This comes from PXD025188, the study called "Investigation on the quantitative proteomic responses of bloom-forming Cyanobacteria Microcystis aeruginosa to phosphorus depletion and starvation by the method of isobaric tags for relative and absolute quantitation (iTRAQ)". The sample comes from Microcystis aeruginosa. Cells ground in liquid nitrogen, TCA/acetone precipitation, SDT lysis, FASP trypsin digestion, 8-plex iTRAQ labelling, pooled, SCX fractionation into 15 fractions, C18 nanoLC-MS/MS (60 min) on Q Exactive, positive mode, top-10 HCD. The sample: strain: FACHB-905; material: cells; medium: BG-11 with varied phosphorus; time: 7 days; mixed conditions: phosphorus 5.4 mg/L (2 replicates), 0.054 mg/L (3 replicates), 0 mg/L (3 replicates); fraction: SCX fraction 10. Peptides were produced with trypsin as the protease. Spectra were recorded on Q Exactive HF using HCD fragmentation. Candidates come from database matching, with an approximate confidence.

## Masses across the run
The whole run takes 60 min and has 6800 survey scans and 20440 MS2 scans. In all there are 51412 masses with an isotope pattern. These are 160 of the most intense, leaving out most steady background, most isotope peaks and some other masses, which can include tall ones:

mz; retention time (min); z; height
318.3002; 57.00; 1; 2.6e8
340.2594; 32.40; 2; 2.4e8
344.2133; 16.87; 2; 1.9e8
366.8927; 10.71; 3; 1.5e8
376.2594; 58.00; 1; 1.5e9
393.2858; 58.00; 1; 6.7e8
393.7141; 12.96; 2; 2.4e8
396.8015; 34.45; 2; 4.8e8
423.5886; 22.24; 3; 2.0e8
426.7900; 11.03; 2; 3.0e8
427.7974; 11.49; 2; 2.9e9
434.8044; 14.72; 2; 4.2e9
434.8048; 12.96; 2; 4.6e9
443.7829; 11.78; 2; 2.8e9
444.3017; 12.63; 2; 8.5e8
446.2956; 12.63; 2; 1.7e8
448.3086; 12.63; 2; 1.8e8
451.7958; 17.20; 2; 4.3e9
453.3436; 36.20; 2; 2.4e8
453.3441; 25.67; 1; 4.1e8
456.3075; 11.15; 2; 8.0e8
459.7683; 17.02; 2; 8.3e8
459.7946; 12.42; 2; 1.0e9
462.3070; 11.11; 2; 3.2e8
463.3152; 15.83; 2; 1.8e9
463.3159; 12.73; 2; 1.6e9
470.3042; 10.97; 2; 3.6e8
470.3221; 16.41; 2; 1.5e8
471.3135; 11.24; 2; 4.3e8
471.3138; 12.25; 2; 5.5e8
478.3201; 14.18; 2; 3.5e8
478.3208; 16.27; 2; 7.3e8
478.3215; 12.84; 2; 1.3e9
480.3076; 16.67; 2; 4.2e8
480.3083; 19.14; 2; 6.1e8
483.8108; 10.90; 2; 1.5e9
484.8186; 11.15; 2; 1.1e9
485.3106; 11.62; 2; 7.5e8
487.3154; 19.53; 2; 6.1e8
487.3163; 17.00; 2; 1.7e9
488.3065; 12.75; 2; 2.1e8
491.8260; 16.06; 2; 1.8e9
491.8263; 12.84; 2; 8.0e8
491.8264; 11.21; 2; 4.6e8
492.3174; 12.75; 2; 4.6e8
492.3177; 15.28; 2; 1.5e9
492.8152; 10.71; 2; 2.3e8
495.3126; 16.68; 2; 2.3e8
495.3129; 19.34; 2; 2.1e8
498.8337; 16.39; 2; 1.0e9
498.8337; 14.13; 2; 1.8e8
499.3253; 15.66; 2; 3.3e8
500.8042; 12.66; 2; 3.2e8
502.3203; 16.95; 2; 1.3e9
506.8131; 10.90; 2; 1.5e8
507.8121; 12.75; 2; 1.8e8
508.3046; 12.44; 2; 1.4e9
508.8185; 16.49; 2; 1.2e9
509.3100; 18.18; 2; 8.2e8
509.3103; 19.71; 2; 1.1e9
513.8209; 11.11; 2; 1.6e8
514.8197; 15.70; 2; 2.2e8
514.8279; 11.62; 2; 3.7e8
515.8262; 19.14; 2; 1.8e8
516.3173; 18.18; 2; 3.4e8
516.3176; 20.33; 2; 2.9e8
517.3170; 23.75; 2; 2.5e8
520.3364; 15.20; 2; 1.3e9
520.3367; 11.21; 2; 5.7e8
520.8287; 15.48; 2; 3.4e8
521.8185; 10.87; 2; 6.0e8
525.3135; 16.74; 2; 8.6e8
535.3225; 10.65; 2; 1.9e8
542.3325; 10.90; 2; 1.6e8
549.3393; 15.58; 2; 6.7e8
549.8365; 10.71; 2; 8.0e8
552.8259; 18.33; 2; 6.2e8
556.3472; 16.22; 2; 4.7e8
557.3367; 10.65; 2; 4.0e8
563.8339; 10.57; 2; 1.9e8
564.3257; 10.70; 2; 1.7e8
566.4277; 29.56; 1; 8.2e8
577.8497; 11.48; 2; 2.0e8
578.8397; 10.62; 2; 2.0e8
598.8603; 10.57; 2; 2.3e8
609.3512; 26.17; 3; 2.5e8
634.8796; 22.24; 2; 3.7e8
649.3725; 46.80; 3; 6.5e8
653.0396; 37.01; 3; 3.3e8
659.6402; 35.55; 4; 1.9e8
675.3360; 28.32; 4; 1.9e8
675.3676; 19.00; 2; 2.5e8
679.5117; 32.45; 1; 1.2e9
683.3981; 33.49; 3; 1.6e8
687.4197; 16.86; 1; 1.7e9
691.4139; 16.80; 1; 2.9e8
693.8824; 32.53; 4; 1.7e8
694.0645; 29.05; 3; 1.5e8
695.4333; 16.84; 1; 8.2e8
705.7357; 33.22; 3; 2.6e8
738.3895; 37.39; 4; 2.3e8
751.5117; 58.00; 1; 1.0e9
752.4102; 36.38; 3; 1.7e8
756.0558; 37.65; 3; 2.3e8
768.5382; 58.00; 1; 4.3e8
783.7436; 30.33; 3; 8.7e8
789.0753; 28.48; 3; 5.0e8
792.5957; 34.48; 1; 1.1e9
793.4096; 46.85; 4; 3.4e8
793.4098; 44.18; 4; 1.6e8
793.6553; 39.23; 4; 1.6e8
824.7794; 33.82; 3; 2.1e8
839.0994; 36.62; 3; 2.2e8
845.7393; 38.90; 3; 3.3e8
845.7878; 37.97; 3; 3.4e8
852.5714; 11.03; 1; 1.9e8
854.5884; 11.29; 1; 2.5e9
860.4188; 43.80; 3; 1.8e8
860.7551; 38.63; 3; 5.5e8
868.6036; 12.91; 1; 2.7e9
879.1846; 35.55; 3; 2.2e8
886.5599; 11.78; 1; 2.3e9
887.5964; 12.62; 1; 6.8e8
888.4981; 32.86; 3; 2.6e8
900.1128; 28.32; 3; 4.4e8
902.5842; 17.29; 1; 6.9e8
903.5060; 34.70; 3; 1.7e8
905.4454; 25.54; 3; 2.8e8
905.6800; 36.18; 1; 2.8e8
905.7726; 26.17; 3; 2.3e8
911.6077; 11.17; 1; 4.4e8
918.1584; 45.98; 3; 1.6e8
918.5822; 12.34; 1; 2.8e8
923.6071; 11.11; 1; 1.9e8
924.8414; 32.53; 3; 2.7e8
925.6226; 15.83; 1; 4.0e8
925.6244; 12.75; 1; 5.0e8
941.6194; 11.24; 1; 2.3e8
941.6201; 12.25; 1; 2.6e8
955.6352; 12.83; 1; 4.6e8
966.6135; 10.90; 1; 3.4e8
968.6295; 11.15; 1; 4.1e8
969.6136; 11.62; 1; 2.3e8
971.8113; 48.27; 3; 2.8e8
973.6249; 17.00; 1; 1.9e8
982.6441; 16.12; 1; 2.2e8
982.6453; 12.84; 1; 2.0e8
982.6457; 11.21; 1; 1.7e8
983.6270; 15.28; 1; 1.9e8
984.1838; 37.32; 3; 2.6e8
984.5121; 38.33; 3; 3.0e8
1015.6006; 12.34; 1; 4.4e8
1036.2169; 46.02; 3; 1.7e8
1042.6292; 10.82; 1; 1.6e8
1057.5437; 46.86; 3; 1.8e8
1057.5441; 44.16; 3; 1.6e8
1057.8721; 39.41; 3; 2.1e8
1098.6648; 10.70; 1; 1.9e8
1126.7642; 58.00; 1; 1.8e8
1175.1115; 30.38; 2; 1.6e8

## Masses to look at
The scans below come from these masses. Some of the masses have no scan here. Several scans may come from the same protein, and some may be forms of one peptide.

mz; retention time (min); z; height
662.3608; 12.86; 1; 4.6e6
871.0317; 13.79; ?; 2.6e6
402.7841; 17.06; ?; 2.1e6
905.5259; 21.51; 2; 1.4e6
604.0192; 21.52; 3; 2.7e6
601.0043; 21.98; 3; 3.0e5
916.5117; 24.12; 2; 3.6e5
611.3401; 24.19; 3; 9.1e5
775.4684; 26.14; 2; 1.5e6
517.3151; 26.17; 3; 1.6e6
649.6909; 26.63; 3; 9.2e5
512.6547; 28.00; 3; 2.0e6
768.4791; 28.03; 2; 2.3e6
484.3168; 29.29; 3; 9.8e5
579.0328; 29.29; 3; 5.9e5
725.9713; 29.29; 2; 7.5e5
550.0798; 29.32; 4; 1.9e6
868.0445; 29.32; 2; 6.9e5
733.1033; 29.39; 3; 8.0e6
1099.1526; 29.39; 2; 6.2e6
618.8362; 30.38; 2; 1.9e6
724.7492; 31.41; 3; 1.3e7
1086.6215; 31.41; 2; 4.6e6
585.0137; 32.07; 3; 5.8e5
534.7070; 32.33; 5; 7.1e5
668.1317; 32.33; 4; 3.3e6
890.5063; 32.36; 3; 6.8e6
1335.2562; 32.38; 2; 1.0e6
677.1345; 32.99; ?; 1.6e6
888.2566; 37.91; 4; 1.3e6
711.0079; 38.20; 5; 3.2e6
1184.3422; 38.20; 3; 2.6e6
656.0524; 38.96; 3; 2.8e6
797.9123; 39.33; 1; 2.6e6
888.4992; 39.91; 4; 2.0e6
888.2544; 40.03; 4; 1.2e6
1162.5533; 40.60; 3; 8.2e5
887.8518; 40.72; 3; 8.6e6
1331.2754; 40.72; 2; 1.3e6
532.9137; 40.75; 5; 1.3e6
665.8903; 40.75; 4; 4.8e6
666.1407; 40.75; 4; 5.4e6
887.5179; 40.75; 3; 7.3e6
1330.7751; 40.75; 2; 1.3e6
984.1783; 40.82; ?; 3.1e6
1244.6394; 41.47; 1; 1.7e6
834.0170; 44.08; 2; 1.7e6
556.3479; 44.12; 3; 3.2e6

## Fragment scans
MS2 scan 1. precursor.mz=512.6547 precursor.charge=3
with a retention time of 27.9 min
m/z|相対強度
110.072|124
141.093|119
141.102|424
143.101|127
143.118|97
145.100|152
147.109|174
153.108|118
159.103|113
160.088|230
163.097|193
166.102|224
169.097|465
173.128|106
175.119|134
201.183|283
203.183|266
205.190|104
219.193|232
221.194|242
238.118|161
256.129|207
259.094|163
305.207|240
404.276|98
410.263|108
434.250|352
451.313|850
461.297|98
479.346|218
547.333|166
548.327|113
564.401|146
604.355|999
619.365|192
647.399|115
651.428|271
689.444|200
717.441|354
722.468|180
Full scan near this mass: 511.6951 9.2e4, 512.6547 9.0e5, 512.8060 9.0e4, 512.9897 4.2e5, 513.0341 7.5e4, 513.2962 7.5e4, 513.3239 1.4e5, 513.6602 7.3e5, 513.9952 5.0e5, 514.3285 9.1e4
Top hit: (itraq8)-EIGIPASIK(itraq8), 0.99
From: Aldehyde-alcohol dehydrogenase (MAE_49340, B0JW13)
Peak identities: 451.313 y1+, 564.401 y2+, 651.428 y3+, 722.468 y4+, 410.263 y5++, 434.250 b1+, 547.333 b2+, 604.355 b3+, 717.441 b4+, 689.444 a4+, 238.118 internal-PAS-H2O, 256.129 internal-PAS, 305.207 whole tag

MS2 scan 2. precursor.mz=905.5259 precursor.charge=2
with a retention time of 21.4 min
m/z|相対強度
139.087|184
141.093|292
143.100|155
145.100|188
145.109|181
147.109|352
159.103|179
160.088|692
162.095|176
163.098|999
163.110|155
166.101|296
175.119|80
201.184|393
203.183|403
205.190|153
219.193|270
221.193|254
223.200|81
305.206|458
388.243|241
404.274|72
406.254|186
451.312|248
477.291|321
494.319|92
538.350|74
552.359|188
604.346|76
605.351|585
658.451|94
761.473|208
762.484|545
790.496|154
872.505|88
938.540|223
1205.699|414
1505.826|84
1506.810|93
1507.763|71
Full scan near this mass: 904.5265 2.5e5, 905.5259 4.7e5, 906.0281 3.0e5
Top hit: (itraq8)-TAQPAVGSIETK(itraq8), 0.99
From: Carboxysome shell protein CcmK (ccmK3, B0JGU5)
Peak identities: 451.312 y1+, 552.359 y2+, 938.540 y6+, 1205.699 y9+, 406.254 b1+, 477.291 b2+, 605.351 b3+, 872.505 b6+, 305.206 whole tag

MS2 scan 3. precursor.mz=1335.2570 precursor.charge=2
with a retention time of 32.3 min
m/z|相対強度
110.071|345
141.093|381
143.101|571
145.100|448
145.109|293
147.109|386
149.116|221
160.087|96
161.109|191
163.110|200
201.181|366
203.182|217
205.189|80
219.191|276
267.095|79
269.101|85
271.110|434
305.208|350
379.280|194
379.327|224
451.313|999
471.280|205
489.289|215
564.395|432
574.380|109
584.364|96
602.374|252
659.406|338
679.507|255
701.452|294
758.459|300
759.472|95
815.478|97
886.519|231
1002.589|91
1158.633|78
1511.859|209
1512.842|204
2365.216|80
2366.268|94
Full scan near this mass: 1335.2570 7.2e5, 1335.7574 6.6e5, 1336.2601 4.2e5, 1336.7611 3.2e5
Top hit: (itraq8)-PSLGVGAGNTPALIDETAHIK(itraq8), 0.99
From: Aldehyde-alcohol dehydrogenase (MAE_49340, B0JW13)
Peak identities: 451.313 y1+, 564.395 y2+, 701.452 y3+, 1002.589 y6+, 1511.859 y11+, 489.289 b2+, 602.374 b3+, 659.406 b4+, 758.459 b5+, 815.478 b6+, 886.519 b7+, 1158.633 b10+, 471.280 b2-H2O+, 584.364 b3-H2O+, 574.380 a3+, 110.071 imm(H), 305.208 whole tag

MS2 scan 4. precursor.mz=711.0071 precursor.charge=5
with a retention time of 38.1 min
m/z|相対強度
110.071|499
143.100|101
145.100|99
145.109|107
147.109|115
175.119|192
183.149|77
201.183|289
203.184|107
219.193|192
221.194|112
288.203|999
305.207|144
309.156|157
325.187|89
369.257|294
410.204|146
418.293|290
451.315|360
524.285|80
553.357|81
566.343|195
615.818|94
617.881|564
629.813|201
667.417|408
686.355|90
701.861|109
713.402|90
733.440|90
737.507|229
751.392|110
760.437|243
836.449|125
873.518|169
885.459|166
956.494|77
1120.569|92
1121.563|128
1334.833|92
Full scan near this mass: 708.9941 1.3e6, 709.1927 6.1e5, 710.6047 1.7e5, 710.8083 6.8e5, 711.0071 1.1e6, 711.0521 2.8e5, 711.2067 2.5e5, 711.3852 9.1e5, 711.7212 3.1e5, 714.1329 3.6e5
Top hit: (itraq8)-K(itraq8)PGTIEVPPNTPLNQAILTAGDFDK(itraq8) as its M+2 isotope, 0.70 / (itraq8)-K(itraq8)PGTIEVPPN(deam)TPLNQAILTAGDFDK(itraq8) as its M+1 isotope, 0.10 / (itraq8)-K(itraq8)PGTIEVPPNTPLN(deam)QAILTAGDFDK(itraq8) as its M+1 isotope, 0.10 / something else, 0.10
From: Putative capsule polysaccharide export protein (MAE_41410, B0JR94)
Peak identities for the first candidate: 451.315 y1+, 566.343 y2+, 713.402 y3+, 885.459 y5+, 956.494 y6+, 737.507 b1+, 369.257 b1++, 553.357 b5++, 617.881 b6++, 667.417 b7++, 309.156 internal-PPN, 325.187 internal-PLN, 410.204 internal-PPNT

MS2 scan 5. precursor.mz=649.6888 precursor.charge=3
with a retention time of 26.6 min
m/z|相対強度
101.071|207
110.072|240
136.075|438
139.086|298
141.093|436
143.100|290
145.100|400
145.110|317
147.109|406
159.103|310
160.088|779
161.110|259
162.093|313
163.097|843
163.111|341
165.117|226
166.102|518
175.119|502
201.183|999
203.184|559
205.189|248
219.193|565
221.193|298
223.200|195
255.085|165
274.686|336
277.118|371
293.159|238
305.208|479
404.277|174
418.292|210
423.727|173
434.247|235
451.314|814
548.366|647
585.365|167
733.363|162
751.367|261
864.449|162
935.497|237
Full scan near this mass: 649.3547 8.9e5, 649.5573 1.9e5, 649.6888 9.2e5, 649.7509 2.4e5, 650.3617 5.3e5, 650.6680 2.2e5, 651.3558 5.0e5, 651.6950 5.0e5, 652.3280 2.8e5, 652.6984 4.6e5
Top hit: (itraq8)-ESETLASASFAPK(itraq8) as its M+1 isotope, 0.99
From: Putative capsule polysaccharide export protein (MAE_41410, B0JR94)
Peak identities: 451.314 y1+, 548.366 y2+, 274.686 y2++, 434.247 b1+, 751.367 b4+, 864.449 b5+, 935.497 b6+, 733.363 b4-H2O+, 305.208 whole tag

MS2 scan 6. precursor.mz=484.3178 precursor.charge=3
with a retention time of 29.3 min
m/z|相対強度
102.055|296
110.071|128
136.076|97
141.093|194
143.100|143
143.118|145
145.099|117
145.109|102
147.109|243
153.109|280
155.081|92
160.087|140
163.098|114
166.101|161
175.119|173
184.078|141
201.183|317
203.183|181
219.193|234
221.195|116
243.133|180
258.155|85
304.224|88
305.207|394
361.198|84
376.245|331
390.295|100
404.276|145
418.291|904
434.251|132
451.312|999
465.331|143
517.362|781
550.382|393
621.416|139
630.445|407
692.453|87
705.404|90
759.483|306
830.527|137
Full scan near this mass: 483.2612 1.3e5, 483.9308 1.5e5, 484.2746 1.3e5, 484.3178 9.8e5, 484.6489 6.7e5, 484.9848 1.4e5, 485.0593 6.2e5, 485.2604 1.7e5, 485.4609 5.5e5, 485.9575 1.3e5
Top hit: (itraq8)-IVLEAAVK(itraq8), 0.99
From: Aldehyde-alcohol dehydrogenase (MAE_49340, B0JW13)
Peak identities: 451.312 y1+, 550.382 y2+, 621.416 y3+, 692.453 y4+, 418.291 b1+, 517.362 b2+, 630.445 b3+, 759.483 b4+, 830.527 b5+, 390.295 a1+, 243.133 internal-LE, 102.055 imm(E), 305.207 whole tag

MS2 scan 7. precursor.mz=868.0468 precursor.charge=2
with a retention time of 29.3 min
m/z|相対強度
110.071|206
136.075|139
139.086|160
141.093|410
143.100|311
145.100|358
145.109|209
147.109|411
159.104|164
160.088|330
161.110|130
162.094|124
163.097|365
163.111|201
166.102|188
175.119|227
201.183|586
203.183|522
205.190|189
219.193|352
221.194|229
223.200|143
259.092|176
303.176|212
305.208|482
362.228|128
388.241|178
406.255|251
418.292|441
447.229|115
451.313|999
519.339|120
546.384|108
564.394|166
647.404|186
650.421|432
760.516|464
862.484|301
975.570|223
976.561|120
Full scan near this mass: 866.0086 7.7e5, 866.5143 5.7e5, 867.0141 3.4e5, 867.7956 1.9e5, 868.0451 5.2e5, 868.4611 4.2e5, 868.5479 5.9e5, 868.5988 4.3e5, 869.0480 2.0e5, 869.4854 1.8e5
Top hit: (itraq8)-TLQSAGIPVIK(itraq8), 0.99
From: Bifunctional purine biosynthesis protein PurH (purH, B0JL55)
Peak identities: 451.313 y1+, 564.394 y2+, 760.516 y4+, 406.255 b1+, 519.339 b2+, 647.404 b3+, 862.484 b6+, 975.570 b7+, 546.384 y2-H2O+, 305.208 whole tag

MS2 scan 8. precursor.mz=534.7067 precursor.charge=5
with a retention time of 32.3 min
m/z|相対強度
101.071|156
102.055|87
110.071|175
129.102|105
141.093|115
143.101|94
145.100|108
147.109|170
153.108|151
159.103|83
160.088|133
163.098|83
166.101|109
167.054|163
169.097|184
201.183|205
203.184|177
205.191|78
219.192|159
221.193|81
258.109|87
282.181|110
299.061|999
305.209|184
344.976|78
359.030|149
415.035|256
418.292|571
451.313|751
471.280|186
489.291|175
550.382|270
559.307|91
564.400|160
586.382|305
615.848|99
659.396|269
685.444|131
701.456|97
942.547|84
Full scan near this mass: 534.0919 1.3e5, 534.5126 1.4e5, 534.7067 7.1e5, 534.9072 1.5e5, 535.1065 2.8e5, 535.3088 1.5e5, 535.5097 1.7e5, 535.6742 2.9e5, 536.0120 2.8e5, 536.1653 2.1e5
The same neutral mass as scan 3, at another charge and at about the same time. The peaks in common include that scan's b2+, b4+, y1+, y2+ and y3+.
Top hit: (itraq8)-PSLGVGAGNTPALIDETAHIK(itraq8), 0.90
From: Aldehyde-alcohol dehydrogenase (MAE_49340, B0JW13)
Peak identities: 451.313 y1+, 564.400 y2+, 701.456 y3+, 559.307 y7++, 615.848 y8++, 489.291 b2+, 659.396 b4+, 471.280 b2-H2O+, 282.181 internal-PAL, 102.055 imm(E), 110.071 imm(H), 305.209 whole tag

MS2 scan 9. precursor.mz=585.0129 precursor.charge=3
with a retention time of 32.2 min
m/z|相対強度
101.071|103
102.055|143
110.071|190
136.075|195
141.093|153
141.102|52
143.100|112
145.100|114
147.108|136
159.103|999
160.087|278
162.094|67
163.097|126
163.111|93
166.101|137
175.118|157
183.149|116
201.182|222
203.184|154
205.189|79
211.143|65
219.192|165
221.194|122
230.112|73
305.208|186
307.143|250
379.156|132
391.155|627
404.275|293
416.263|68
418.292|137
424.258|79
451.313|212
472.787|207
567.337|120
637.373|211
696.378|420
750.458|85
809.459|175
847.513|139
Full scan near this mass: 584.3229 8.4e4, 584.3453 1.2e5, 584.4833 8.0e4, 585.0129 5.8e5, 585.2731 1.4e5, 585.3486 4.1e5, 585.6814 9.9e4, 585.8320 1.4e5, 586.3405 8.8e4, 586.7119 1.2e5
Top hit: (itraq8)-VYELPPLGEK(itraq8), 0.99
From: Aldehyde-alcohol dehydrogenase (MAE_49340, B0JW13)
Peak identities: 451.313 y1+, 637.373 y3+, 750.458 y4+, 847.513 y5+, 424.258 y5++, 472.787 y6++, 404.275 b1+, 567.337 b2+, 696.378 b3+, 809.459 b4+, 102.055 imm(E), 136.075 imm(Y), 305.208 whole tag

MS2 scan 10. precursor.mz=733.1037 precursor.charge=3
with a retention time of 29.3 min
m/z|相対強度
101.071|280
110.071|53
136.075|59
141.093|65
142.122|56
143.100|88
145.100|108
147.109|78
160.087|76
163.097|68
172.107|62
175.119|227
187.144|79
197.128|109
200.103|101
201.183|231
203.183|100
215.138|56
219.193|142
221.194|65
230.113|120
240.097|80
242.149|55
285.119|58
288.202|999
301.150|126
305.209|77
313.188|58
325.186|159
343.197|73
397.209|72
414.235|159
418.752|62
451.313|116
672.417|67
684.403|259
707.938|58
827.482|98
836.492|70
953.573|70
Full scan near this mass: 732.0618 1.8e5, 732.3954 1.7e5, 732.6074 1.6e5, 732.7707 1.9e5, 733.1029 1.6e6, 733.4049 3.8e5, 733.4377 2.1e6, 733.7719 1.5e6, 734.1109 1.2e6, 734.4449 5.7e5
Top hit: LTQAIQQAGGIK(itraq8)PLADIR, 0.90
From: Putative capsule polysaccharide export protein (MAE_41410, B0JR94)
Peak identities: 175.119 y1+, 288.202 y2+, 684.403 y6+, 672.417 y10++, 707.938 y11++, 215.138 b2+, 343.197 b3+, 414.235 b4+, 827.482 y13-NH3++, 197.128 b2-H2O+, 325.186 b3-H2O+, 397.209 b4-NH3+, 187.144 a2+, 172.107 internal-QA-CO, 200.103 internal-QA, 230.113 internal-TQ, 242.149 internal-IQ, 301.150 internal-TQA, 313.188 internal-QAI, 101.071 imm(Q)

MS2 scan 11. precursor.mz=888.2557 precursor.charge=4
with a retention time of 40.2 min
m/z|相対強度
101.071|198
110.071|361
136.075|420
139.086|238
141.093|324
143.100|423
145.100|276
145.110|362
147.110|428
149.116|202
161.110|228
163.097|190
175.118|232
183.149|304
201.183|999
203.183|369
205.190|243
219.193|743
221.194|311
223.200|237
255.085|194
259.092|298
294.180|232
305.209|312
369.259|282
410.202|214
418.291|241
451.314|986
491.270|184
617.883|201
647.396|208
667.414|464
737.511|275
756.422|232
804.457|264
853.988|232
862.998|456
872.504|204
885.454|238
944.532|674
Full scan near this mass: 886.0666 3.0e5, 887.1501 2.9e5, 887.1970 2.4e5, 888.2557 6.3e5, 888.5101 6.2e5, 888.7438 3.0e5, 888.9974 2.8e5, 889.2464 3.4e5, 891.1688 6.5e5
Top hit: (itraq8)-K(itraq8)PGTIEVPPN(deam)TPLNQAILTAGDFDK(itraq8), 0.45 / (itraq8)-K(itraq8)PGTIEVPPNTPLNQAILTAGDFDK(itraq8) as its M+1 isotope, 0.20 / something else, 0.35
From: Putative capsule polysaccharide export protein (MAE_41410, B0JR94), if the peptide is right
Peak identities for the first candidate: 451.314 y1+, 885.454 y5+, 737.511 b1+, 369.259 b1++, 617.883 b6++, 667.414 b7++, 872.504 b11++, 101.071 imm(Q), 305.209 whole tag

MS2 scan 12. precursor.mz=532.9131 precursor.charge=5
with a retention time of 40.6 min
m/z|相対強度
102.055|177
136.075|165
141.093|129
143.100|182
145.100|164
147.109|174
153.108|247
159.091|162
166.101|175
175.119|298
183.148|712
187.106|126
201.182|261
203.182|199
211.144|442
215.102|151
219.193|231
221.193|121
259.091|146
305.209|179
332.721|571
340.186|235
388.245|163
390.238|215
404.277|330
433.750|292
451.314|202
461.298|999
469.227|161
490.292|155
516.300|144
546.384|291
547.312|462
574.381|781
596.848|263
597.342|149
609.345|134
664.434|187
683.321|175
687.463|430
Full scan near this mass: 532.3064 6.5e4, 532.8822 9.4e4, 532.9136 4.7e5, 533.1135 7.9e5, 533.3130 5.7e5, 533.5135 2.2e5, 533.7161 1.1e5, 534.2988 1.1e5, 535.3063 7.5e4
Top hit: (itraq8)-VGILPLEEVDVVNLSN(deam)GK(itraq8)R, 0.98
From: Aspartate 1-decarboxylase (panD, B0JNW2)
Peak identities: 175.119 y1+, 664.434 y3+, 332.721 y3++, 390.238 y4++, 433.750 y5++, 490.292 y6++, 547.312 y7++, 596.848 y8++, 404.277 b1+, 461.298 b2+, 574.381 b3+, 687.463 b4+, 546.384 a3+, 183.148 internal-LP-CO, 187.106 internal-VD-CO, 211.144 internal-LP, 215.102 internal-VD, 259.091 internal-EE, 340.186 internal-PLE, 469.227 internal-PLEE, 683.321 internal-PLEEVD, 102.055 imm(E), 305.209 whole tag

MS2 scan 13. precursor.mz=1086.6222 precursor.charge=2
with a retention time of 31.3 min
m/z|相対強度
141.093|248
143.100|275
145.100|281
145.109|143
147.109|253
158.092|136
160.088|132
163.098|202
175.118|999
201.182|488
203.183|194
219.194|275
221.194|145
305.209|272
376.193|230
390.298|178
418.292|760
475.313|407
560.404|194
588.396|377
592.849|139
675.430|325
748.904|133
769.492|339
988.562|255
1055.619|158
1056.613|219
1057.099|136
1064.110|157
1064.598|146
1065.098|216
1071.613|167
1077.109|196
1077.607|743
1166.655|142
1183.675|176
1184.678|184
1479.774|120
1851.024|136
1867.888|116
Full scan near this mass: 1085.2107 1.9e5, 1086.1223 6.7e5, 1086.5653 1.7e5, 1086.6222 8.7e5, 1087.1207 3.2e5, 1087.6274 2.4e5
Top hit: (itraq8)-LGLSPTDEERPTLVAIR as its M+1 isotope, 0.90
From: DUF2854 domain-containing protein (MAE_43970, B0JTB6)
Peak identities: 175.118 y1+, 769.492 y7+, 1183.675 y10+, 748.904 y13++, 418.292 b1+, 475.313 b2+, 588.396 b3+, 675.430 b4+, 988.562 b7+, 158.092 y1-NH3+, 1166.655 y10-NH3+, 1479.774 y13-NH3+, 390.298 a1+, 560.404 a3+, 1077.109 precursor-H2O++, 1077.607 precursor-NH3++, 305.209 whole tag, 1184.678 y10+ iso1

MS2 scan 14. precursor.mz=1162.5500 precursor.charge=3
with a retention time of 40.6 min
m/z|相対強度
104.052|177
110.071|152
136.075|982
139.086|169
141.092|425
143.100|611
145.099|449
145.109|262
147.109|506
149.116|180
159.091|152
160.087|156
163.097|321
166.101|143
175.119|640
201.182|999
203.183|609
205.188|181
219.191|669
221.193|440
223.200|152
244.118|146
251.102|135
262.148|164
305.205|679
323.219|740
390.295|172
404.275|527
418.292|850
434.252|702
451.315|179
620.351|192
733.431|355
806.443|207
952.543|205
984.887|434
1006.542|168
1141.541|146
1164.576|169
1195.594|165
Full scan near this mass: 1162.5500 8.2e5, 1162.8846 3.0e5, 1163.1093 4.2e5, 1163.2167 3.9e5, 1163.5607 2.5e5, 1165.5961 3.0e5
Top hit: (itraq8)-VSELC(cam)LGTMTFGQDWGWGSDK(itraq8)EESR as its M+2 isotope, 0.55 / (itraq8)-VSELC(cam)LGTMTFGQ(deam)DWGWGSDK(itraq8)EESR as its M+1 isotope, 0.35
From: Putative aldo/keto reductase (MAE_00710, B0JFK6)
Peak identities for the first candidate: 175.119 y1+, 262.148 y2+, 404.275 b1+, 620.351 b3+, 733.431 b4+, 1006.542 b6+, 104.052 imm(M), 159.091 imm(W)

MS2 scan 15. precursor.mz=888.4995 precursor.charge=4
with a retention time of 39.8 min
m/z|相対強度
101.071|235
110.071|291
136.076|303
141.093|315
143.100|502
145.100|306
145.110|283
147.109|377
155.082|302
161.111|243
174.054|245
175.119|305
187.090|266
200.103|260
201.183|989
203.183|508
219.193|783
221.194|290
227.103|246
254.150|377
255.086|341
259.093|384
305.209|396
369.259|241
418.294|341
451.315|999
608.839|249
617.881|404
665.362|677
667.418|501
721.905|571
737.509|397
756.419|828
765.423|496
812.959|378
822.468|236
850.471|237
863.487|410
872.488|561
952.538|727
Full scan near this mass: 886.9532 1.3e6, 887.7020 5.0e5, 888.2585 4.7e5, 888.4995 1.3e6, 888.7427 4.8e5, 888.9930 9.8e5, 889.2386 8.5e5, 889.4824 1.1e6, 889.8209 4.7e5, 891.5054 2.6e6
Top hit: (itraq8)-K(itraq8)PGTIEVPPN(deam)TPLN(deam)QAILTAGDFDK(itraq8), 0.15 / (itraq8)-K(itraq8)PGTIEVPPNTPLN(deam)QAILTAGDFDK(itraq8) as its M+1 isotope, 0.10 / (itraq8)-K(itraq8)PGTIEVPPN(deam)TPLNQ(deam)AILTAGDFDK(itraq8), 0.10 / something else, 0.65
From: Putative capsule polysaccharide export protein (MAE_41410, B0JR94), if the peptide is right
Peak identities for the first candidate: 451.315 y1+, 737.509 b1+, 369.259 b1++, 617.881 b6++, 667.418 b7++, 101.071 imm(Q), 305.209 whole tag

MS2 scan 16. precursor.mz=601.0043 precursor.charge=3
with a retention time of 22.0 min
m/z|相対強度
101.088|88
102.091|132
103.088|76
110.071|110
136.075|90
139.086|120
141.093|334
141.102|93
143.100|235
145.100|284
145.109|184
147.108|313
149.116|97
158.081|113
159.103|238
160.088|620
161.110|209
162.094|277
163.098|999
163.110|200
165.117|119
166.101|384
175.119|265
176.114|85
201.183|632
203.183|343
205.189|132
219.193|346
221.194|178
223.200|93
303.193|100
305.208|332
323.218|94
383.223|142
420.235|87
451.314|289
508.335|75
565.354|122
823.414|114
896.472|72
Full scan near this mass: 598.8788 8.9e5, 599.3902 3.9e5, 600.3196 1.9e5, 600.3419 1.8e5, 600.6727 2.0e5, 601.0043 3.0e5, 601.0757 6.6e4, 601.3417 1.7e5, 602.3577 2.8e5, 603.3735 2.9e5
Top hit: unknown

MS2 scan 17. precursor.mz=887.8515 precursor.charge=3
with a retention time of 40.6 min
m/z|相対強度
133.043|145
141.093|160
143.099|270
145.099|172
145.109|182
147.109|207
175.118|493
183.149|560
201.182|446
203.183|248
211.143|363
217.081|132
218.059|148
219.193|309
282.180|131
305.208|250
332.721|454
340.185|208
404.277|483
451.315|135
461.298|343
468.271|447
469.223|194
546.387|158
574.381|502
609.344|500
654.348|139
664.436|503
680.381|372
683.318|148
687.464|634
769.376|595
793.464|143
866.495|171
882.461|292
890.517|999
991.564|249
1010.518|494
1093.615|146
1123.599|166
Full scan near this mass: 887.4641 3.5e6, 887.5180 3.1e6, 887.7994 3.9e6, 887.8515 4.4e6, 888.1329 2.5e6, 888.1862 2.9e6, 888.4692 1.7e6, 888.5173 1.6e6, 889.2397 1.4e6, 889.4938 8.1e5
Top hit: (itraq8)-VGILPLEEVDVVNLSN(deam)GK(itraq8)R as its M+1 isotope, 0.65 / something else, 0.35
From: Aspartate 1-decarboxylase (panD, B0JNW2), if the peptide is right
Peak identities: 175.118 y1+, 664.436 y3+, 332.721 y3++, 866.495 y5+, 1093.615 y7+, 882.461 y13++, 404.277 b1+, 461.298 b2+, 574.381 b3+, 687.464 b4+, 546.387 a3+, 340.185 internal-PLE, 469.223 internal-PLEE, 683.318 internal-PLEEVD, 305.208 whole tag

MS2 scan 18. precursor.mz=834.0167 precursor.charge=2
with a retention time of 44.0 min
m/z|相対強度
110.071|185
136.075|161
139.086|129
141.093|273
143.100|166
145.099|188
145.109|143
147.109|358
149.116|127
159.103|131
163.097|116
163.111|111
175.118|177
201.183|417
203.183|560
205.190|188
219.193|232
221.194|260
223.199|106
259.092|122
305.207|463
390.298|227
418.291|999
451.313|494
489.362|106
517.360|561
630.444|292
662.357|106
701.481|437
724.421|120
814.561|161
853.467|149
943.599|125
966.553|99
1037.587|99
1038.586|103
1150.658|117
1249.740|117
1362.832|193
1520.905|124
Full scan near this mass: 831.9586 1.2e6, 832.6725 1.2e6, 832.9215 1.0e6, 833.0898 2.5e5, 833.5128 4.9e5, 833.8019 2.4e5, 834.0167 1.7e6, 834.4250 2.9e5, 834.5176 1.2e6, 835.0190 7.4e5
Top hit: (itraq8)-LVLAIEC(cam)LK(itraq8), 0.99
From: Aldehyde-alcohol dehydrogenase (MAE_49340, B0JW13)
Peak identities: 451.313 y1+, 724.421 y3+, 853.467 y4+, 966.553 y5+, 1037.587 y6+, 1150.658 y7+, 1249.740 y8+, 418.291 b1+, 517.360 b2+, 630.444 b3+, 701.481 b4+, 814.561 b5+, 943.599 b6+, 390.298 a1+, 489.362 a2+, 305.207 whole tag, 1038.586 y6+ iso1

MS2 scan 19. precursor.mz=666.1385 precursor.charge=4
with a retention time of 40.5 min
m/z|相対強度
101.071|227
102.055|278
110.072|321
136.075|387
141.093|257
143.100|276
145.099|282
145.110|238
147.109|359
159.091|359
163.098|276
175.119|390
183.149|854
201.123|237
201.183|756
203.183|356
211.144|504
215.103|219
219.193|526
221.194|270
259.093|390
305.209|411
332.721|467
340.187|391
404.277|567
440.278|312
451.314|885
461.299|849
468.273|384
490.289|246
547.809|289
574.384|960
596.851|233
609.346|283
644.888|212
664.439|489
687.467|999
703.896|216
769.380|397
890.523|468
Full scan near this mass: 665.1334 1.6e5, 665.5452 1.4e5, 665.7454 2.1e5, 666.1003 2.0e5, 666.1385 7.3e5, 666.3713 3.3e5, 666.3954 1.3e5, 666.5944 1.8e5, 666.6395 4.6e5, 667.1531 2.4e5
Top hit: (itraq8)-VGILPLEEVDVVNLSN(deam)GK(itraq8)R as its M+1 isotope, 0.80 / something else, 0.20
From: Aspartate 1-decarboxylase (panD, B0JNW2), if the peptide is right
Peak identities: 175.119 y1+, 664.439 y3+, 332.721 y3++, 490.289 y6++, 596.851 y8++, 703.896 y10++, 404.277 b1+, 461.299 b2+, 574.384 b3+, 687.467 b4+, 340.187 internal-PLE, 102.055 imm(E), 305.209 whole tag

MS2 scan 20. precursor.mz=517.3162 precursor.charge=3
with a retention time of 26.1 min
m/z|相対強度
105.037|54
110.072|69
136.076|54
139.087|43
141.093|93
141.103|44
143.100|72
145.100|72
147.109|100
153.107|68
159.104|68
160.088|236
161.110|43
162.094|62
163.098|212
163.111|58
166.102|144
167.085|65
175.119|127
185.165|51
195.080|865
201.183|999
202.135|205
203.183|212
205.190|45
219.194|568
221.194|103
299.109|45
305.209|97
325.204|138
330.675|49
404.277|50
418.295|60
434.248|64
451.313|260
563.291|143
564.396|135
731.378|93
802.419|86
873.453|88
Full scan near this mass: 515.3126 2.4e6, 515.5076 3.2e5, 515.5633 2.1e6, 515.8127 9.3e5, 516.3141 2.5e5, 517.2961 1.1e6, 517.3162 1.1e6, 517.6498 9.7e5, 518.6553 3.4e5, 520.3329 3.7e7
Top hit: (itraq8)-EEPAAAILK(itraq8), 0.90
From: Bifunctional purine biosynthesis protein PurH (purH, B0JL55)
Peak identities: 451.313 y1+, 564.396 y2+, 434.248 b1+, 563.291 b2+, 731.378 b4+, 802.419 b5+, 873.453 b6+, 305.209 whole tag

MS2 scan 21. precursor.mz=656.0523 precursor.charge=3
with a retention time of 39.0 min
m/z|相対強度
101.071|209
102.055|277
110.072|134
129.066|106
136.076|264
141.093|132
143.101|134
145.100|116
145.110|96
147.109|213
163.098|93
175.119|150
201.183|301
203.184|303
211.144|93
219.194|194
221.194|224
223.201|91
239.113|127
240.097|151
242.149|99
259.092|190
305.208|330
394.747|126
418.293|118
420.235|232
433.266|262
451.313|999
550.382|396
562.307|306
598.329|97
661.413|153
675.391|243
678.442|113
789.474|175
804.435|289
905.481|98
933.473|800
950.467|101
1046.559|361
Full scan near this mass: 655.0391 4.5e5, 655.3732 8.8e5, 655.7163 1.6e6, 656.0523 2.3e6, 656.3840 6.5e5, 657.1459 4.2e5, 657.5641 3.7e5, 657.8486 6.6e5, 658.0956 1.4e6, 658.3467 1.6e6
Top hit: (itraq8)-QELEELIQQVK(itraq8) as its M+1 isotope, 0.99
From: Aldehyde-alcohol dehydrogenase (MAE_49340, B0JW13)
Peak identities: 451.313 y1+, 550.382 y2+, 678.442 y3+, 433.266 b1+, 562.307 b2+, 675.391 b3+, 804.435 b4+, 933.473 b5+, 1046.559 b6+, 661.413 y3-NH3+, 789.474 y4-NH3+, 905.481 a5+, 242.149 internal-IQ, 259.092 internal-EE, 101.071 imm(Q), 102.055 imm(E), 305.208 whole tag

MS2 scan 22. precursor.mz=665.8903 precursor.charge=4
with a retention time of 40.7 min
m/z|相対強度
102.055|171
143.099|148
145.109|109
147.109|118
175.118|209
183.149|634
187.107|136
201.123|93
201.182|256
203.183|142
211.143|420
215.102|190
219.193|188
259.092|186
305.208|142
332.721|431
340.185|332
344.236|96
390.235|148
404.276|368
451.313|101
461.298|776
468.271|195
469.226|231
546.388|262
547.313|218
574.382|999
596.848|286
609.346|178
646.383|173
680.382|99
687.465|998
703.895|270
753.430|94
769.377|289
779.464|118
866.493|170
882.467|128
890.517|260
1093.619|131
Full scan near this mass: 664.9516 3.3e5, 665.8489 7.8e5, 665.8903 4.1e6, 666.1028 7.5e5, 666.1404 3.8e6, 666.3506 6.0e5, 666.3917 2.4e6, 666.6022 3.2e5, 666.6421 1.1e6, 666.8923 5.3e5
The same neutral mass as scan 12, in a different charge state and at about the same time. Recurring here: scan 12's b2+, b3+, b4+, y1+, y3++, y4++, y7++ and y8++.
Top hit: (itraq8)-VGILPLEEVDVVNLSN(deam)GK(itraq8)R, 0.98
From: Aspartate 1-decarboxylase (panD, B0JNW2)
Peak identities: 175.118 y1+, 332.721 y3++, 779.464 y4+, 390.235 y4++, 866.493 y5+, 1093.619 y7+, 547.313 y7++, 596.848 y8++, 646.383 y9++, 703.895 y10++, 753.430 y11++, 882.467 y13++, 404.276 b1+, 461.298 b2+, 574.382 b3+, 687.465 b4+, 546.388 a3+, 183.149 internal-LP-CO, 187.107 internal-VD-CO, 201.123 internal-LS, 211.143 internal-LP, 215.102 internal-VD, 259.092 internal-EE, 340.185 internal-PLE, 469.226 internal-PLEE, 102.055 imm(E)

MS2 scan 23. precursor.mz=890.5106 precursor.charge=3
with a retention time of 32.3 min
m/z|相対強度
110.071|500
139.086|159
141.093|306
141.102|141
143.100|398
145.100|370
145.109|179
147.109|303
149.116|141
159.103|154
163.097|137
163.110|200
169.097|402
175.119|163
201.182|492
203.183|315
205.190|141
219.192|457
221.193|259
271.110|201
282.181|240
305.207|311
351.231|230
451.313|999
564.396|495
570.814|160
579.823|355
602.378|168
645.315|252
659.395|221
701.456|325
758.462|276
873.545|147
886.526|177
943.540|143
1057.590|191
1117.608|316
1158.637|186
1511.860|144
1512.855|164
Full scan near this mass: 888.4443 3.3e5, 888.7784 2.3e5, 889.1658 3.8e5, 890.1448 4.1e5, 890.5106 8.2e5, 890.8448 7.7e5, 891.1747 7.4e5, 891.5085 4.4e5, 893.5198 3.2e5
Same neutral mass as scan 3, at another charge and at about the same time. Shared peaks include scan 3's b4+, b5+, b7+, b10+, y1+, y2+, y3+ and y11+.
Top hit: (itraq8)-PSLGVGAGNTPALIDETAHIK(itraq8), 0.99
From: Aldehyde-alcohol dehydrogenase (MAE_49340, B0JW13)
Peak identities: 451.313 y1+, 564.396 y2+, 701.456 y3+, 351.231 y3++, 873.545 y5+, 1117.608 y7+, 1511.860 y11+, 602.378 b3+, 659.395 b4+, 758.462 b5+, 886.526 b7+, 943.540 b8+, 1057.590 b9+, 1158.637 b10+, 141.102 internal-PA-CO, 169.097 internal-PA, 282.181 internal-PAL, 110.071 imm(H), 305.207 whole tag, 1512.855 y11+ iso1

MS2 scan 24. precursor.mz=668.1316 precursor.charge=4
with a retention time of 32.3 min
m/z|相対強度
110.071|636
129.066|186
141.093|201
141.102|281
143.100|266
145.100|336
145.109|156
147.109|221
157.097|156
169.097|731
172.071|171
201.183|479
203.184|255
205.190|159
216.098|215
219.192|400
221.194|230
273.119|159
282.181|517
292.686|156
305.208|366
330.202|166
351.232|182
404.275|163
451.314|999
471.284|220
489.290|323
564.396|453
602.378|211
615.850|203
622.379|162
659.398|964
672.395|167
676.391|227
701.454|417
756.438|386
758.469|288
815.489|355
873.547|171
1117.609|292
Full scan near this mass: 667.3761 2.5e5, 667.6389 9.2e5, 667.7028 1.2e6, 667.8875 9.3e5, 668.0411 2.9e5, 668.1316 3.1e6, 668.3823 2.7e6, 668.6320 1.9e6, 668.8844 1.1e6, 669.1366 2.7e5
The same neutral mass as scan 8, in a different charge state and at about the same time. The peaks in common include scan 8's b2+, b4+, y1+, y2+, y3+ and y8++.
Top hit: (itraq8)-PSLGVGAGNTPALIDETAHIK(itraq8), 0.99
From: Aldehyde-alcohol dehydrogenase (MAE_49340, B0JW13)
Peak identities: 451.314 y1+, 564.396 y2+, 701.454 y3+, 351.232 y3++, 873.547 y5+, 1117.609 y7+, 615.850 y8++, 672.395 y9++, 756.438 y11++, 489.290 b2+, 602.378 b3+, 659.398 b4+, 758.469 b5+, 815.489 b6+, 471.284 b2-H2O+, 129.066 internal-GA, 141.102 internal-PA-CO, 157.097 internal-GV, 169.097 internal-PA, 172.071 internal-GN, 216.098 internal-NT, 273.119 internal-GNT, 282.181 internal-PAL, 110.071 imm(H)

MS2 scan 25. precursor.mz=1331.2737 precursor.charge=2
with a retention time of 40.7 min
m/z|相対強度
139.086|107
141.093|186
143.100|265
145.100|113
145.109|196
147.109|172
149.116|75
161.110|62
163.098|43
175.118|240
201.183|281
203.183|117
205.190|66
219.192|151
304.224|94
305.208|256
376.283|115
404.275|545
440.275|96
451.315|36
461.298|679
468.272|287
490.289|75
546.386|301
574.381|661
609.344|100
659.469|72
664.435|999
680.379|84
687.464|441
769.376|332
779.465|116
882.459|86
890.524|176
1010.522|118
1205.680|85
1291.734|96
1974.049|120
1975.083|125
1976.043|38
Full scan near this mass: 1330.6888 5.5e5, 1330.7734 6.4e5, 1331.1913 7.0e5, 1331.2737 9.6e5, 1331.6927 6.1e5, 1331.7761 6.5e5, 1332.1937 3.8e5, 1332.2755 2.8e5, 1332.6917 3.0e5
Top hit: (itraq8)-VGILPLEEVDVVNLSN(deam)GK(itraq8)R as its M+1 isotope, 0.65 / something else, 0.35
From: Aspartate 1-decarboxylase (panD, B0JNW2), if the peptide is right
Peak identities: 175.118 y1+, 664.435 y3+, 779.465 y4+, 1291.734 y9+, 882.459 y13++, 1974.049 y15+, 404.275 b1+, 461.298 b2+, 574.381 b3+, 687.464 b4+, 376.283 a1+, 546.386 a3+, 659.469 a4+, 305.208 whole tag

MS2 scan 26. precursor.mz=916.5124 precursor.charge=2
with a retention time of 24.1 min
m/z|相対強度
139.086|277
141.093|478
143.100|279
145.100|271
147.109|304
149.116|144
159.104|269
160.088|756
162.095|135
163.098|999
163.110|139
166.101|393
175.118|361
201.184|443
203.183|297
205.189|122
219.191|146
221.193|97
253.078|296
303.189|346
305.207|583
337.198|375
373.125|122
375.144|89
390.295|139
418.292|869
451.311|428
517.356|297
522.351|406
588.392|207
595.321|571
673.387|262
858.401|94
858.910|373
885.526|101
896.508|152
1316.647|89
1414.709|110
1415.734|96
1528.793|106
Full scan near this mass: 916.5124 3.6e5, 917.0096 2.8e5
Top hit: (itraq8)-IVAC(cam)STPYNAK(itraq8), 0.99
From: Pyruvate dehydrogenase E1 component beta subunit (acoB, B0JP73)
Peak identities: 451.311 y1+, 522.351 y2+, 896.508 y5+, 1414.709 y10+, 418.292 b1+, 517.356 b2+, 588.392 b3+, 390.295 a1+, 305.207 whole tag

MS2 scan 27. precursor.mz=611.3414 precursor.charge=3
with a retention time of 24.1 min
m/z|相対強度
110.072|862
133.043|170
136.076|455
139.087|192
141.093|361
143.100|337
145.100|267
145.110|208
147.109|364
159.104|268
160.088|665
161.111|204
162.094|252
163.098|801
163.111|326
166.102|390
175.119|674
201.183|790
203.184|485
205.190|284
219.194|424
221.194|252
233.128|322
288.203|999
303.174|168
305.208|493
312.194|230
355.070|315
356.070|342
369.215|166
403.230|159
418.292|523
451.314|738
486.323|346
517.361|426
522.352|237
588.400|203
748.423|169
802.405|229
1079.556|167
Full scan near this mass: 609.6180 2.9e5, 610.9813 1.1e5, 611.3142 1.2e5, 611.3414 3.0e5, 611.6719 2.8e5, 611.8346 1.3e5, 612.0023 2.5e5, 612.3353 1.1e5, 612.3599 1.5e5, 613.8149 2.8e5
The same neutral mass as scan 26, at another charge and at about the same time. The peaks in common include that scan's b1+, b2+, b3+, y1+ and y2+.
Top hit: (itraq8)-IVAC(cam)STPYNAK(itraq8), 0.99
From: Pyruvate dehydrogenase E1 component beta subunit (acoB, B0JP73)
Peak identities: 451.314 y1+, 522.352 y2+, 418.292 b1+, 517.361 b2+, 588.400 b3+, 748.423 b4+, 133.043 imm(C(cam)), 136.076 imm(Y), 305.208 whole tag

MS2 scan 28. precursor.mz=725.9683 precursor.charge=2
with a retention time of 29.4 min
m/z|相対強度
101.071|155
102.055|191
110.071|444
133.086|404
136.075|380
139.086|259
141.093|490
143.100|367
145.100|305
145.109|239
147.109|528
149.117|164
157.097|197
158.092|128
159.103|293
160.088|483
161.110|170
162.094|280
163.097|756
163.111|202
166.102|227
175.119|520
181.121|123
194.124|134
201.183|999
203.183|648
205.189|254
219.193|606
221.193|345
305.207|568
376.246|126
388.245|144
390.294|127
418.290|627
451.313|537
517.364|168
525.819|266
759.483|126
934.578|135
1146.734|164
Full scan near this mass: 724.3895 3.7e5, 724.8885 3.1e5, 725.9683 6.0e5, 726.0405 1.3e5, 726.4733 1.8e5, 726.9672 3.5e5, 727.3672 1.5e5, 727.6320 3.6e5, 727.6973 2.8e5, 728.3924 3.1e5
The same neutral mass as scan 6, in a different charge state and at about the same time. Recurring here: that scan's b1+, b2+, b4+ and y1+.
Top hit: (itraq8)-IVLEAAVK(itraq8), 0.90
From: Aldehyde-alcohol dehydrogenase (MAE_49340, B0JW13)
Peak identities: 451.313 y1+, 934.578 y6+, 418.290 b1+, 517.364 b2+, 759.483 b4+, 390.294 a1+, 102.055 imm(E), 305.207 whole tag

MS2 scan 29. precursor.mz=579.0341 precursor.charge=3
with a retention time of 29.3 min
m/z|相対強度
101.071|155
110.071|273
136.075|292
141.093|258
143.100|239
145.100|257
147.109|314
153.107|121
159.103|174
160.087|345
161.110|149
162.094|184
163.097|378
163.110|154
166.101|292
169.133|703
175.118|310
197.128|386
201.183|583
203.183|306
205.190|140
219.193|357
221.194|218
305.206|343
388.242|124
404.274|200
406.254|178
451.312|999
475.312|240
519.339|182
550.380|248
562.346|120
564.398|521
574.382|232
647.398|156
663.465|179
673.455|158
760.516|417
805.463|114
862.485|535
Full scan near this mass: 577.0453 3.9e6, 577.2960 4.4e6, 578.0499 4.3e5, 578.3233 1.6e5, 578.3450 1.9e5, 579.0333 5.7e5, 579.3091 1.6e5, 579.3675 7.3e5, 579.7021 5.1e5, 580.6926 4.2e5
The same neutral mass as scan 7, at another charge and at about the same time. Recurring here: scan 7's b1+, b2+, b3+, b6+, y1+, y2+ and y4+.
Top hit: (itraq8)-TLQSAGIPVIK(itraq8), 0.99
From: Bifunctional purine biosynthesis protein PurH (purH, B0JL55)
Peak identities: 451.312 y1+, 564.398 y2+, 663.465 y3+, 760.516 y4+, 406.254 b1+, 519.339 b2+, 647.398 b3+, 805.463 b5+, 862.485 b6+, 101.071 imm(Q)

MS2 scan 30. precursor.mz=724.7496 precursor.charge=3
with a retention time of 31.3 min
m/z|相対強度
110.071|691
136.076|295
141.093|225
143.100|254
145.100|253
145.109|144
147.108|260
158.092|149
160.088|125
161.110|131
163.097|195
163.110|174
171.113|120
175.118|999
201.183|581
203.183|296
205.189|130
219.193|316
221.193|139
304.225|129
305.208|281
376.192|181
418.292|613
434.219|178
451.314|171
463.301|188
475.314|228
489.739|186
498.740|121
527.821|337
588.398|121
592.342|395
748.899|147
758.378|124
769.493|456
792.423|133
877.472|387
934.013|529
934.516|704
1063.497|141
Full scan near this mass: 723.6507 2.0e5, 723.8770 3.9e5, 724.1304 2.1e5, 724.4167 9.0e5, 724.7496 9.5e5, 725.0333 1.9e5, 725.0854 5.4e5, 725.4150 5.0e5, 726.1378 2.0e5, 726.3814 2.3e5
Top hit: (itraq8)-LGLSPTDEERPTLVAIR as its M+1 isotope, 0.99
From: DUF2854 domain-containing protein (MAE_43970, B0JTB6)
Peak identities: 175.118 y1+, 769.493 y7+, 463.301 y8++, 527.821 y9++, 592.342 y10++, 748.899 y13++, 792.423 y14++, 877.472 y16++, 418.292 b1+, 475.314 b2+, 588.398 b3+, 158.092 y1-NH3+, 934.013 b15-NH3++, 171.113 internal-GL, 934.516 b15-NH3++ iso1

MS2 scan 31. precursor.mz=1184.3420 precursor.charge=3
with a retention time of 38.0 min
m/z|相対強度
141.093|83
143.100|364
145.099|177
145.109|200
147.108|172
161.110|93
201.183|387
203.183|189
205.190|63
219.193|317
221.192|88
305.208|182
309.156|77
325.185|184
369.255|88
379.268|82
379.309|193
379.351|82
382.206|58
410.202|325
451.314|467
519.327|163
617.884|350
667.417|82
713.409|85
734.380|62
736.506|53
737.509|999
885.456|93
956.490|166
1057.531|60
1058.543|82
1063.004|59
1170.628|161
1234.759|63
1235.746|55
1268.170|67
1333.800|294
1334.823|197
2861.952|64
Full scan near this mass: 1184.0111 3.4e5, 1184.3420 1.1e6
Top hit: (itraq8)-K(itraq8)PGTIEVPPNTPLNQAILTAGDFDK(itraq8) as its M+2 isotope, 0.80 / (itraq8)-K(itraq8)PGTIEVPPN(deam)TPLNQAILTAGDFDK(itraq8) as its M+1 isotope, 0.05 / something else, 0.15
From: Putative capsule polysaccharide export protein (MAE_41410, B0JR94)
Peak identities for the first candidate: 451.314 y1+, 713.409 y3+, 885.456 y5+, 956.490 y6+, 1057.531 y7+, 1170.628 y8+, 737.509 b1+, 369.255 b1++, 1234.759 b6+, 617.884 b6++, 1333.800 b7+, 667.417 b7++, 309.156 internal-PPN, 325.185 internal-PLN, 410.202 internal-PPNT, 1058.543 y7+ iso1

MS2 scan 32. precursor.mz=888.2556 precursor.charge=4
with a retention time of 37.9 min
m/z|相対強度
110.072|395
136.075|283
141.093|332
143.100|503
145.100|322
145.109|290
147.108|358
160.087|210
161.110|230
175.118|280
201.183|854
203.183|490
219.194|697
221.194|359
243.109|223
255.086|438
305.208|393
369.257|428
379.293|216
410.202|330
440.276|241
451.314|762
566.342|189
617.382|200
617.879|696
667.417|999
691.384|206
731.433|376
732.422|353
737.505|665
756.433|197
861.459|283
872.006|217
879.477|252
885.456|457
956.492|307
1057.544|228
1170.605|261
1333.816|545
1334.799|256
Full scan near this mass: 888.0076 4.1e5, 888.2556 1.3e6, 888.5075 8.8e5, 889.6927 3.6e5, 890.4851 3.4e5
Top hit: (itraq8)-K(itraq8)PGTIEVPPNTPLNQAILTAGDFDK(itraq8) as its M+1 isotope, 0.70 / (itraq8)-K(itraq8)PGTIEVPPNTPLN(deam)QAILTAGDFDK(itraq8), 0.15 / something else, 0.15
From: Putative capsule polysaccharide export protein (MAE_41410, B0JR94)
Peak identities for the first candidate: 451.314 y1+, 566.342 y2+, 885.456 y5+, 956.492 y6+, 1057.544 y7+, 1170.605 y8+, 737.505 b1+, 369.257 b1++, 617.879 b6++, 1333.816 b7+, 667.417 b7++, 872.006 b11++, 410.202 internal-PPNT, 305.208 whole tag

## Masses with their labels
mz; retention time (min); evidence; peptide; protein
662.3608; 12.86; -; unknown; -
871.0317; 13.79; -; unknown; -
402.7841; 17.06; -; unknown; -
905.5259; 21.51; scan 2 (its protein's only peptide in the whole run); (itraq8)-TAQPAVGSIETK(itraq8); ccmK3 (rests on one peptide)
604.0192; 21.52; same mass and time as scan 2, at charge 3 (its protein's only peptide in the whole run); (itraq8)-TAQPAVGSIETK(itraq8); ccmK3 (rests on one peptide)
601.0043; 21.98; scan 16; unknown; -
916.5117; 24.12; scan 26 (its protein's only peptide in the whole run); (itraq8)-IVAC(cam)STPYNAK(itraq8); acoB (rests on one peptide)
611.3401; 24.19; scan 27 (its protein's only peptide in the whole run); (itraq8)-IVAC(cam)STPYNAK(itraq8); acoB (rests on one peptide)
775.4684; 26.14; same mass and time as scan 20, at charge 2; (itraq8)-EEPAAAILK(itraq8); purH
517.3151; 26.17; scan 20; (itraq8)-EEPAAAILK(itraq8); purH
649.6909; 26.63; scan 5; (itraq8)-ESETLASASFAPK(itraq8) as its M+1 isotope; Putative capsule polysaccharide export protein (B0JR94)
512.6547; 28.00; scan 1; (itraq8)-EIGIPASIK(itraq8); Aldehyde-alcohol dehydrogenase (B0JW13)
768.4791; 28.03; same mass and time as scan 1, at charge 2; (itraq8)-EIGIPASIK(itraq8); Aldehyde-alcohol dehydrogenase (B0JW13)
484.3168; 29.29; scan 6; (itraq8)-IVLEAAVK(itraq8); Aldehyde-alcohol dehydrogenase (B0JW13)
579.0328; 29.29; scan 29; (itraq8)-TLQSAGIPVIK(itraq8); purH
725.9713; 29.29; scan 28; (itraq8)-IVLEAAVK(itraq8); Aldehyde-alcohol dehydrogenase (B0JW13)
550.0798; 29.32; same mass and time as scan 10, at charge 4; LTQAIQQAGGIK(itraq8)PLADIR; Putative capsule polysaccharide export protein (B0JR94)
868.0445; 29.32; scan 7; (itraq8)-TLQSAGIPVIK(itraq8); purH
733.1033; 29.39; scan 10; LTQAIQQAGGIK(itraq8)PLADIR; Putative capsule polysaccharide export protein (B0JR94)
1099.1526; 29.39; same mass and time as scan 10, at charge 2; LTQAIQQAGGIK(itraq8)PLADIR; Putative capsule polysaccharide export protein (B0JR94)
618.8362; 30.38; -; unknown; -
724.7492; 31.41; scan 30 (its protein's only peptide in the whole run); (itraq8)-LGLSPTDEERPTLVAIR as its M+1 isotope; DUF2854 domain-containing protein (B0JTB6) (rests on one peptide)
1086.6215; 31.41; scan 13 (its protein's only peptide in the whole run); (itraq8)-LGLSPTDEERPTLVAIR as its M+1 isotope; DUF2854 domain-containing protein (B0JTB6) (rests on one peptide)
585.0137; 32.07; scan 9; (itraq8)-VYELPPLGEK(itraq8); Aldehyde-alcohol dehydrogenase (B0JW13)
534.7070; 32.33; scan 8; (itraq8)-PSLGVGAGNTPALIDETAHIK(itraq8); Aldehyde-alcohol dehydrogenase (B0JW13)
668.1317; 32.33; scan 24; (itraq8)-PSLGVGAGNTPALIDETAHIK(itraq8); Aldehyde-alcohol dehydrogenase (B0JW13)
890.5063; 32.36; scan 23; (itraq8)-PSLGVGAGNTPALIDETAHIK(itraq8); Aldehyde-alcohol dehydrogenase (B0JW13)
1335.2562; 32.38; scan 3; (itraq8)-PSLGVGAGNTPALIDETAHIK(itraq8); Aldehyde-alcohol dehydrogenase (B0JW13)
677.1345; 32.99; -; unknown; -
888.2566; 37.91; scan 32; (itraq8)-K(itraq8)PGTIEVPPNTPLNQAILTAGDFDK(itraq8) as its M+1 isotope (uncertain); Putative capsule polysaccharide export protein (B0JR94)
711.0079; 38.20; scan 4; (itraq8)-K(itraq8)PGTIEVPPNTPLNQAILTAGDFDK(itraq8) as its M+2 isotope (uncertain); Putative capsule polysaccharide export protein (B0JR94)
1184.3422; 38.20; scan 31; (itraq8)-K(itraq8)PGTIEVPPNTPLNQAILTAGDFDK(itraq8) as its M+2 isotope (uncertain); Putative capsule polysaccharide export protein (B0JR94)
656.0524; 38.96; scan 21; (itraq8)-QELEELIQQVK(itraq8) as its M+1 isotope; Aldehyde-alcohol dehydrogenase (B0JW13)
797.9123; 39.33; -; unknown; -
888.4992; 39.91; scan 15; (itraq8)-K(itraq8)PGTIEVPPN(deam)TPLN(deam)QAILTAGDFDK(itraq8) (only a guess); Putative capsule polysaccharide export protein (B0JR94), if the peptide is right
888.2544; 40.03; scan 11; (itraq8)-K(itraq8)PGTIEVPPN(deam)TPLNQAILTAGDFDK(itraq8) (only a guess); Putative capsule polysaccharide export protein (B0JR94), if the peptide is right
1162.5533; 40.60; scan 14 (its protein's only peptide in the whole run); (itraq8)-VSELC(cam)LGTMTFGQDWGWGSDK(itraq8)EESR as its M+2 isotope (uncertain); Putative aldo/keto reductase (B0JFK6) (rests on one peptide)
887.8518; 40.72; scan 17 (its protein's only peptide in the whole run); (itraq8)-VGILPLEEVDVVNLSN(deam)GK(itraq8)R as its M+1 isotope (uncertain); panD, if the peptide is right (rests on one peptide)
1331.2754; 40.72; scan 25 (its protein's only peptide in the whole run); (itraq8)-VGILPLEEVDVVNLSN(deam)GK(itraq8)R as its M+1 isotope (uncertain); panD, if the peptide is right (rests on one peptide)
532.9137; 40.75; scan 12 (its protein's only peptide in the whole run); (itraq8)-VGILPLEEVDVVNLSN(deam)GK(itraq8)R; panD (rests on one peptide)
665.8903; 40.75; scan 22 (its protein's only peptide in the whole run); (itraq8)-VGILPLEEVDVVNLSN(deam)GK(itraq8)R; panD (rests on one peptide)
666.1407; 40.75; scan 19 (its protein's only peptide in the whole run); (itraq8)-VGILPLEEVDVVNLSN(deam)GK(itraq8)R as its M+1 isotope (uncertain); panD, if the peptide is right (rests on one peptide)
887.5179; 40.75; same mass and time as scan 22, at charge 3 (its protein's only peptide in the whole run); (itraq8)-VGILPLEEVDVVNLSN(deam)GK(itraq8)R; panD (rests on one peptide)
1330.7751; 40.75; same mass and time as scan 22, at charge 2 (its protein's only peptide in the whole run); (itraq8)-VGILPLEEVDVVNLSN(deam)GK(itraq8)R; panD (rests on one peptide)
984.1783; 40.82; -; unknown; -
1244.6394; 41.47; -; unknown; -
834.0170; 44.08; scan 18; (itraq8)-LVLAIEC(cam)LK(itraq8); Aldehyde-alcohol dehydrogenase (B0JW13)
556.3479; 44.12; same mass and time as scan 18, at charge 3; (itraq8)-LVLAIEC(cam)LK(itraq8); Aldehyde-alcohol dehydrogenase (B0JW13)

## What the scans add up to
- Scans 1, 3, 6, 8, 9, 18, 21, 23, 24 and 28: 6 peptides of Aldehyde-alcohol dehydrogenase (MAE_49340, B0JW13). These scans cover residues 7-17, 152-159, 208-228, 577-586, 793-801 and 803-811 of its 888 residues.
- Scans 4, 5, 10, 31 and 32: 3 peptides of Putative capsule polysaccharide export protein (MAE_41410, B0JR94). These scans cover residues 289-306, 359-371 and 383-407 of its 489 residues. Scans 11 and 15 may belong here too.
- Scans 7, 20 and 29: 2 peptides of Bifunctional purine biosynthesis protein PurH (purH, B0JL55). These scans cover residues 39-49 and 266-274 of its 511 residues.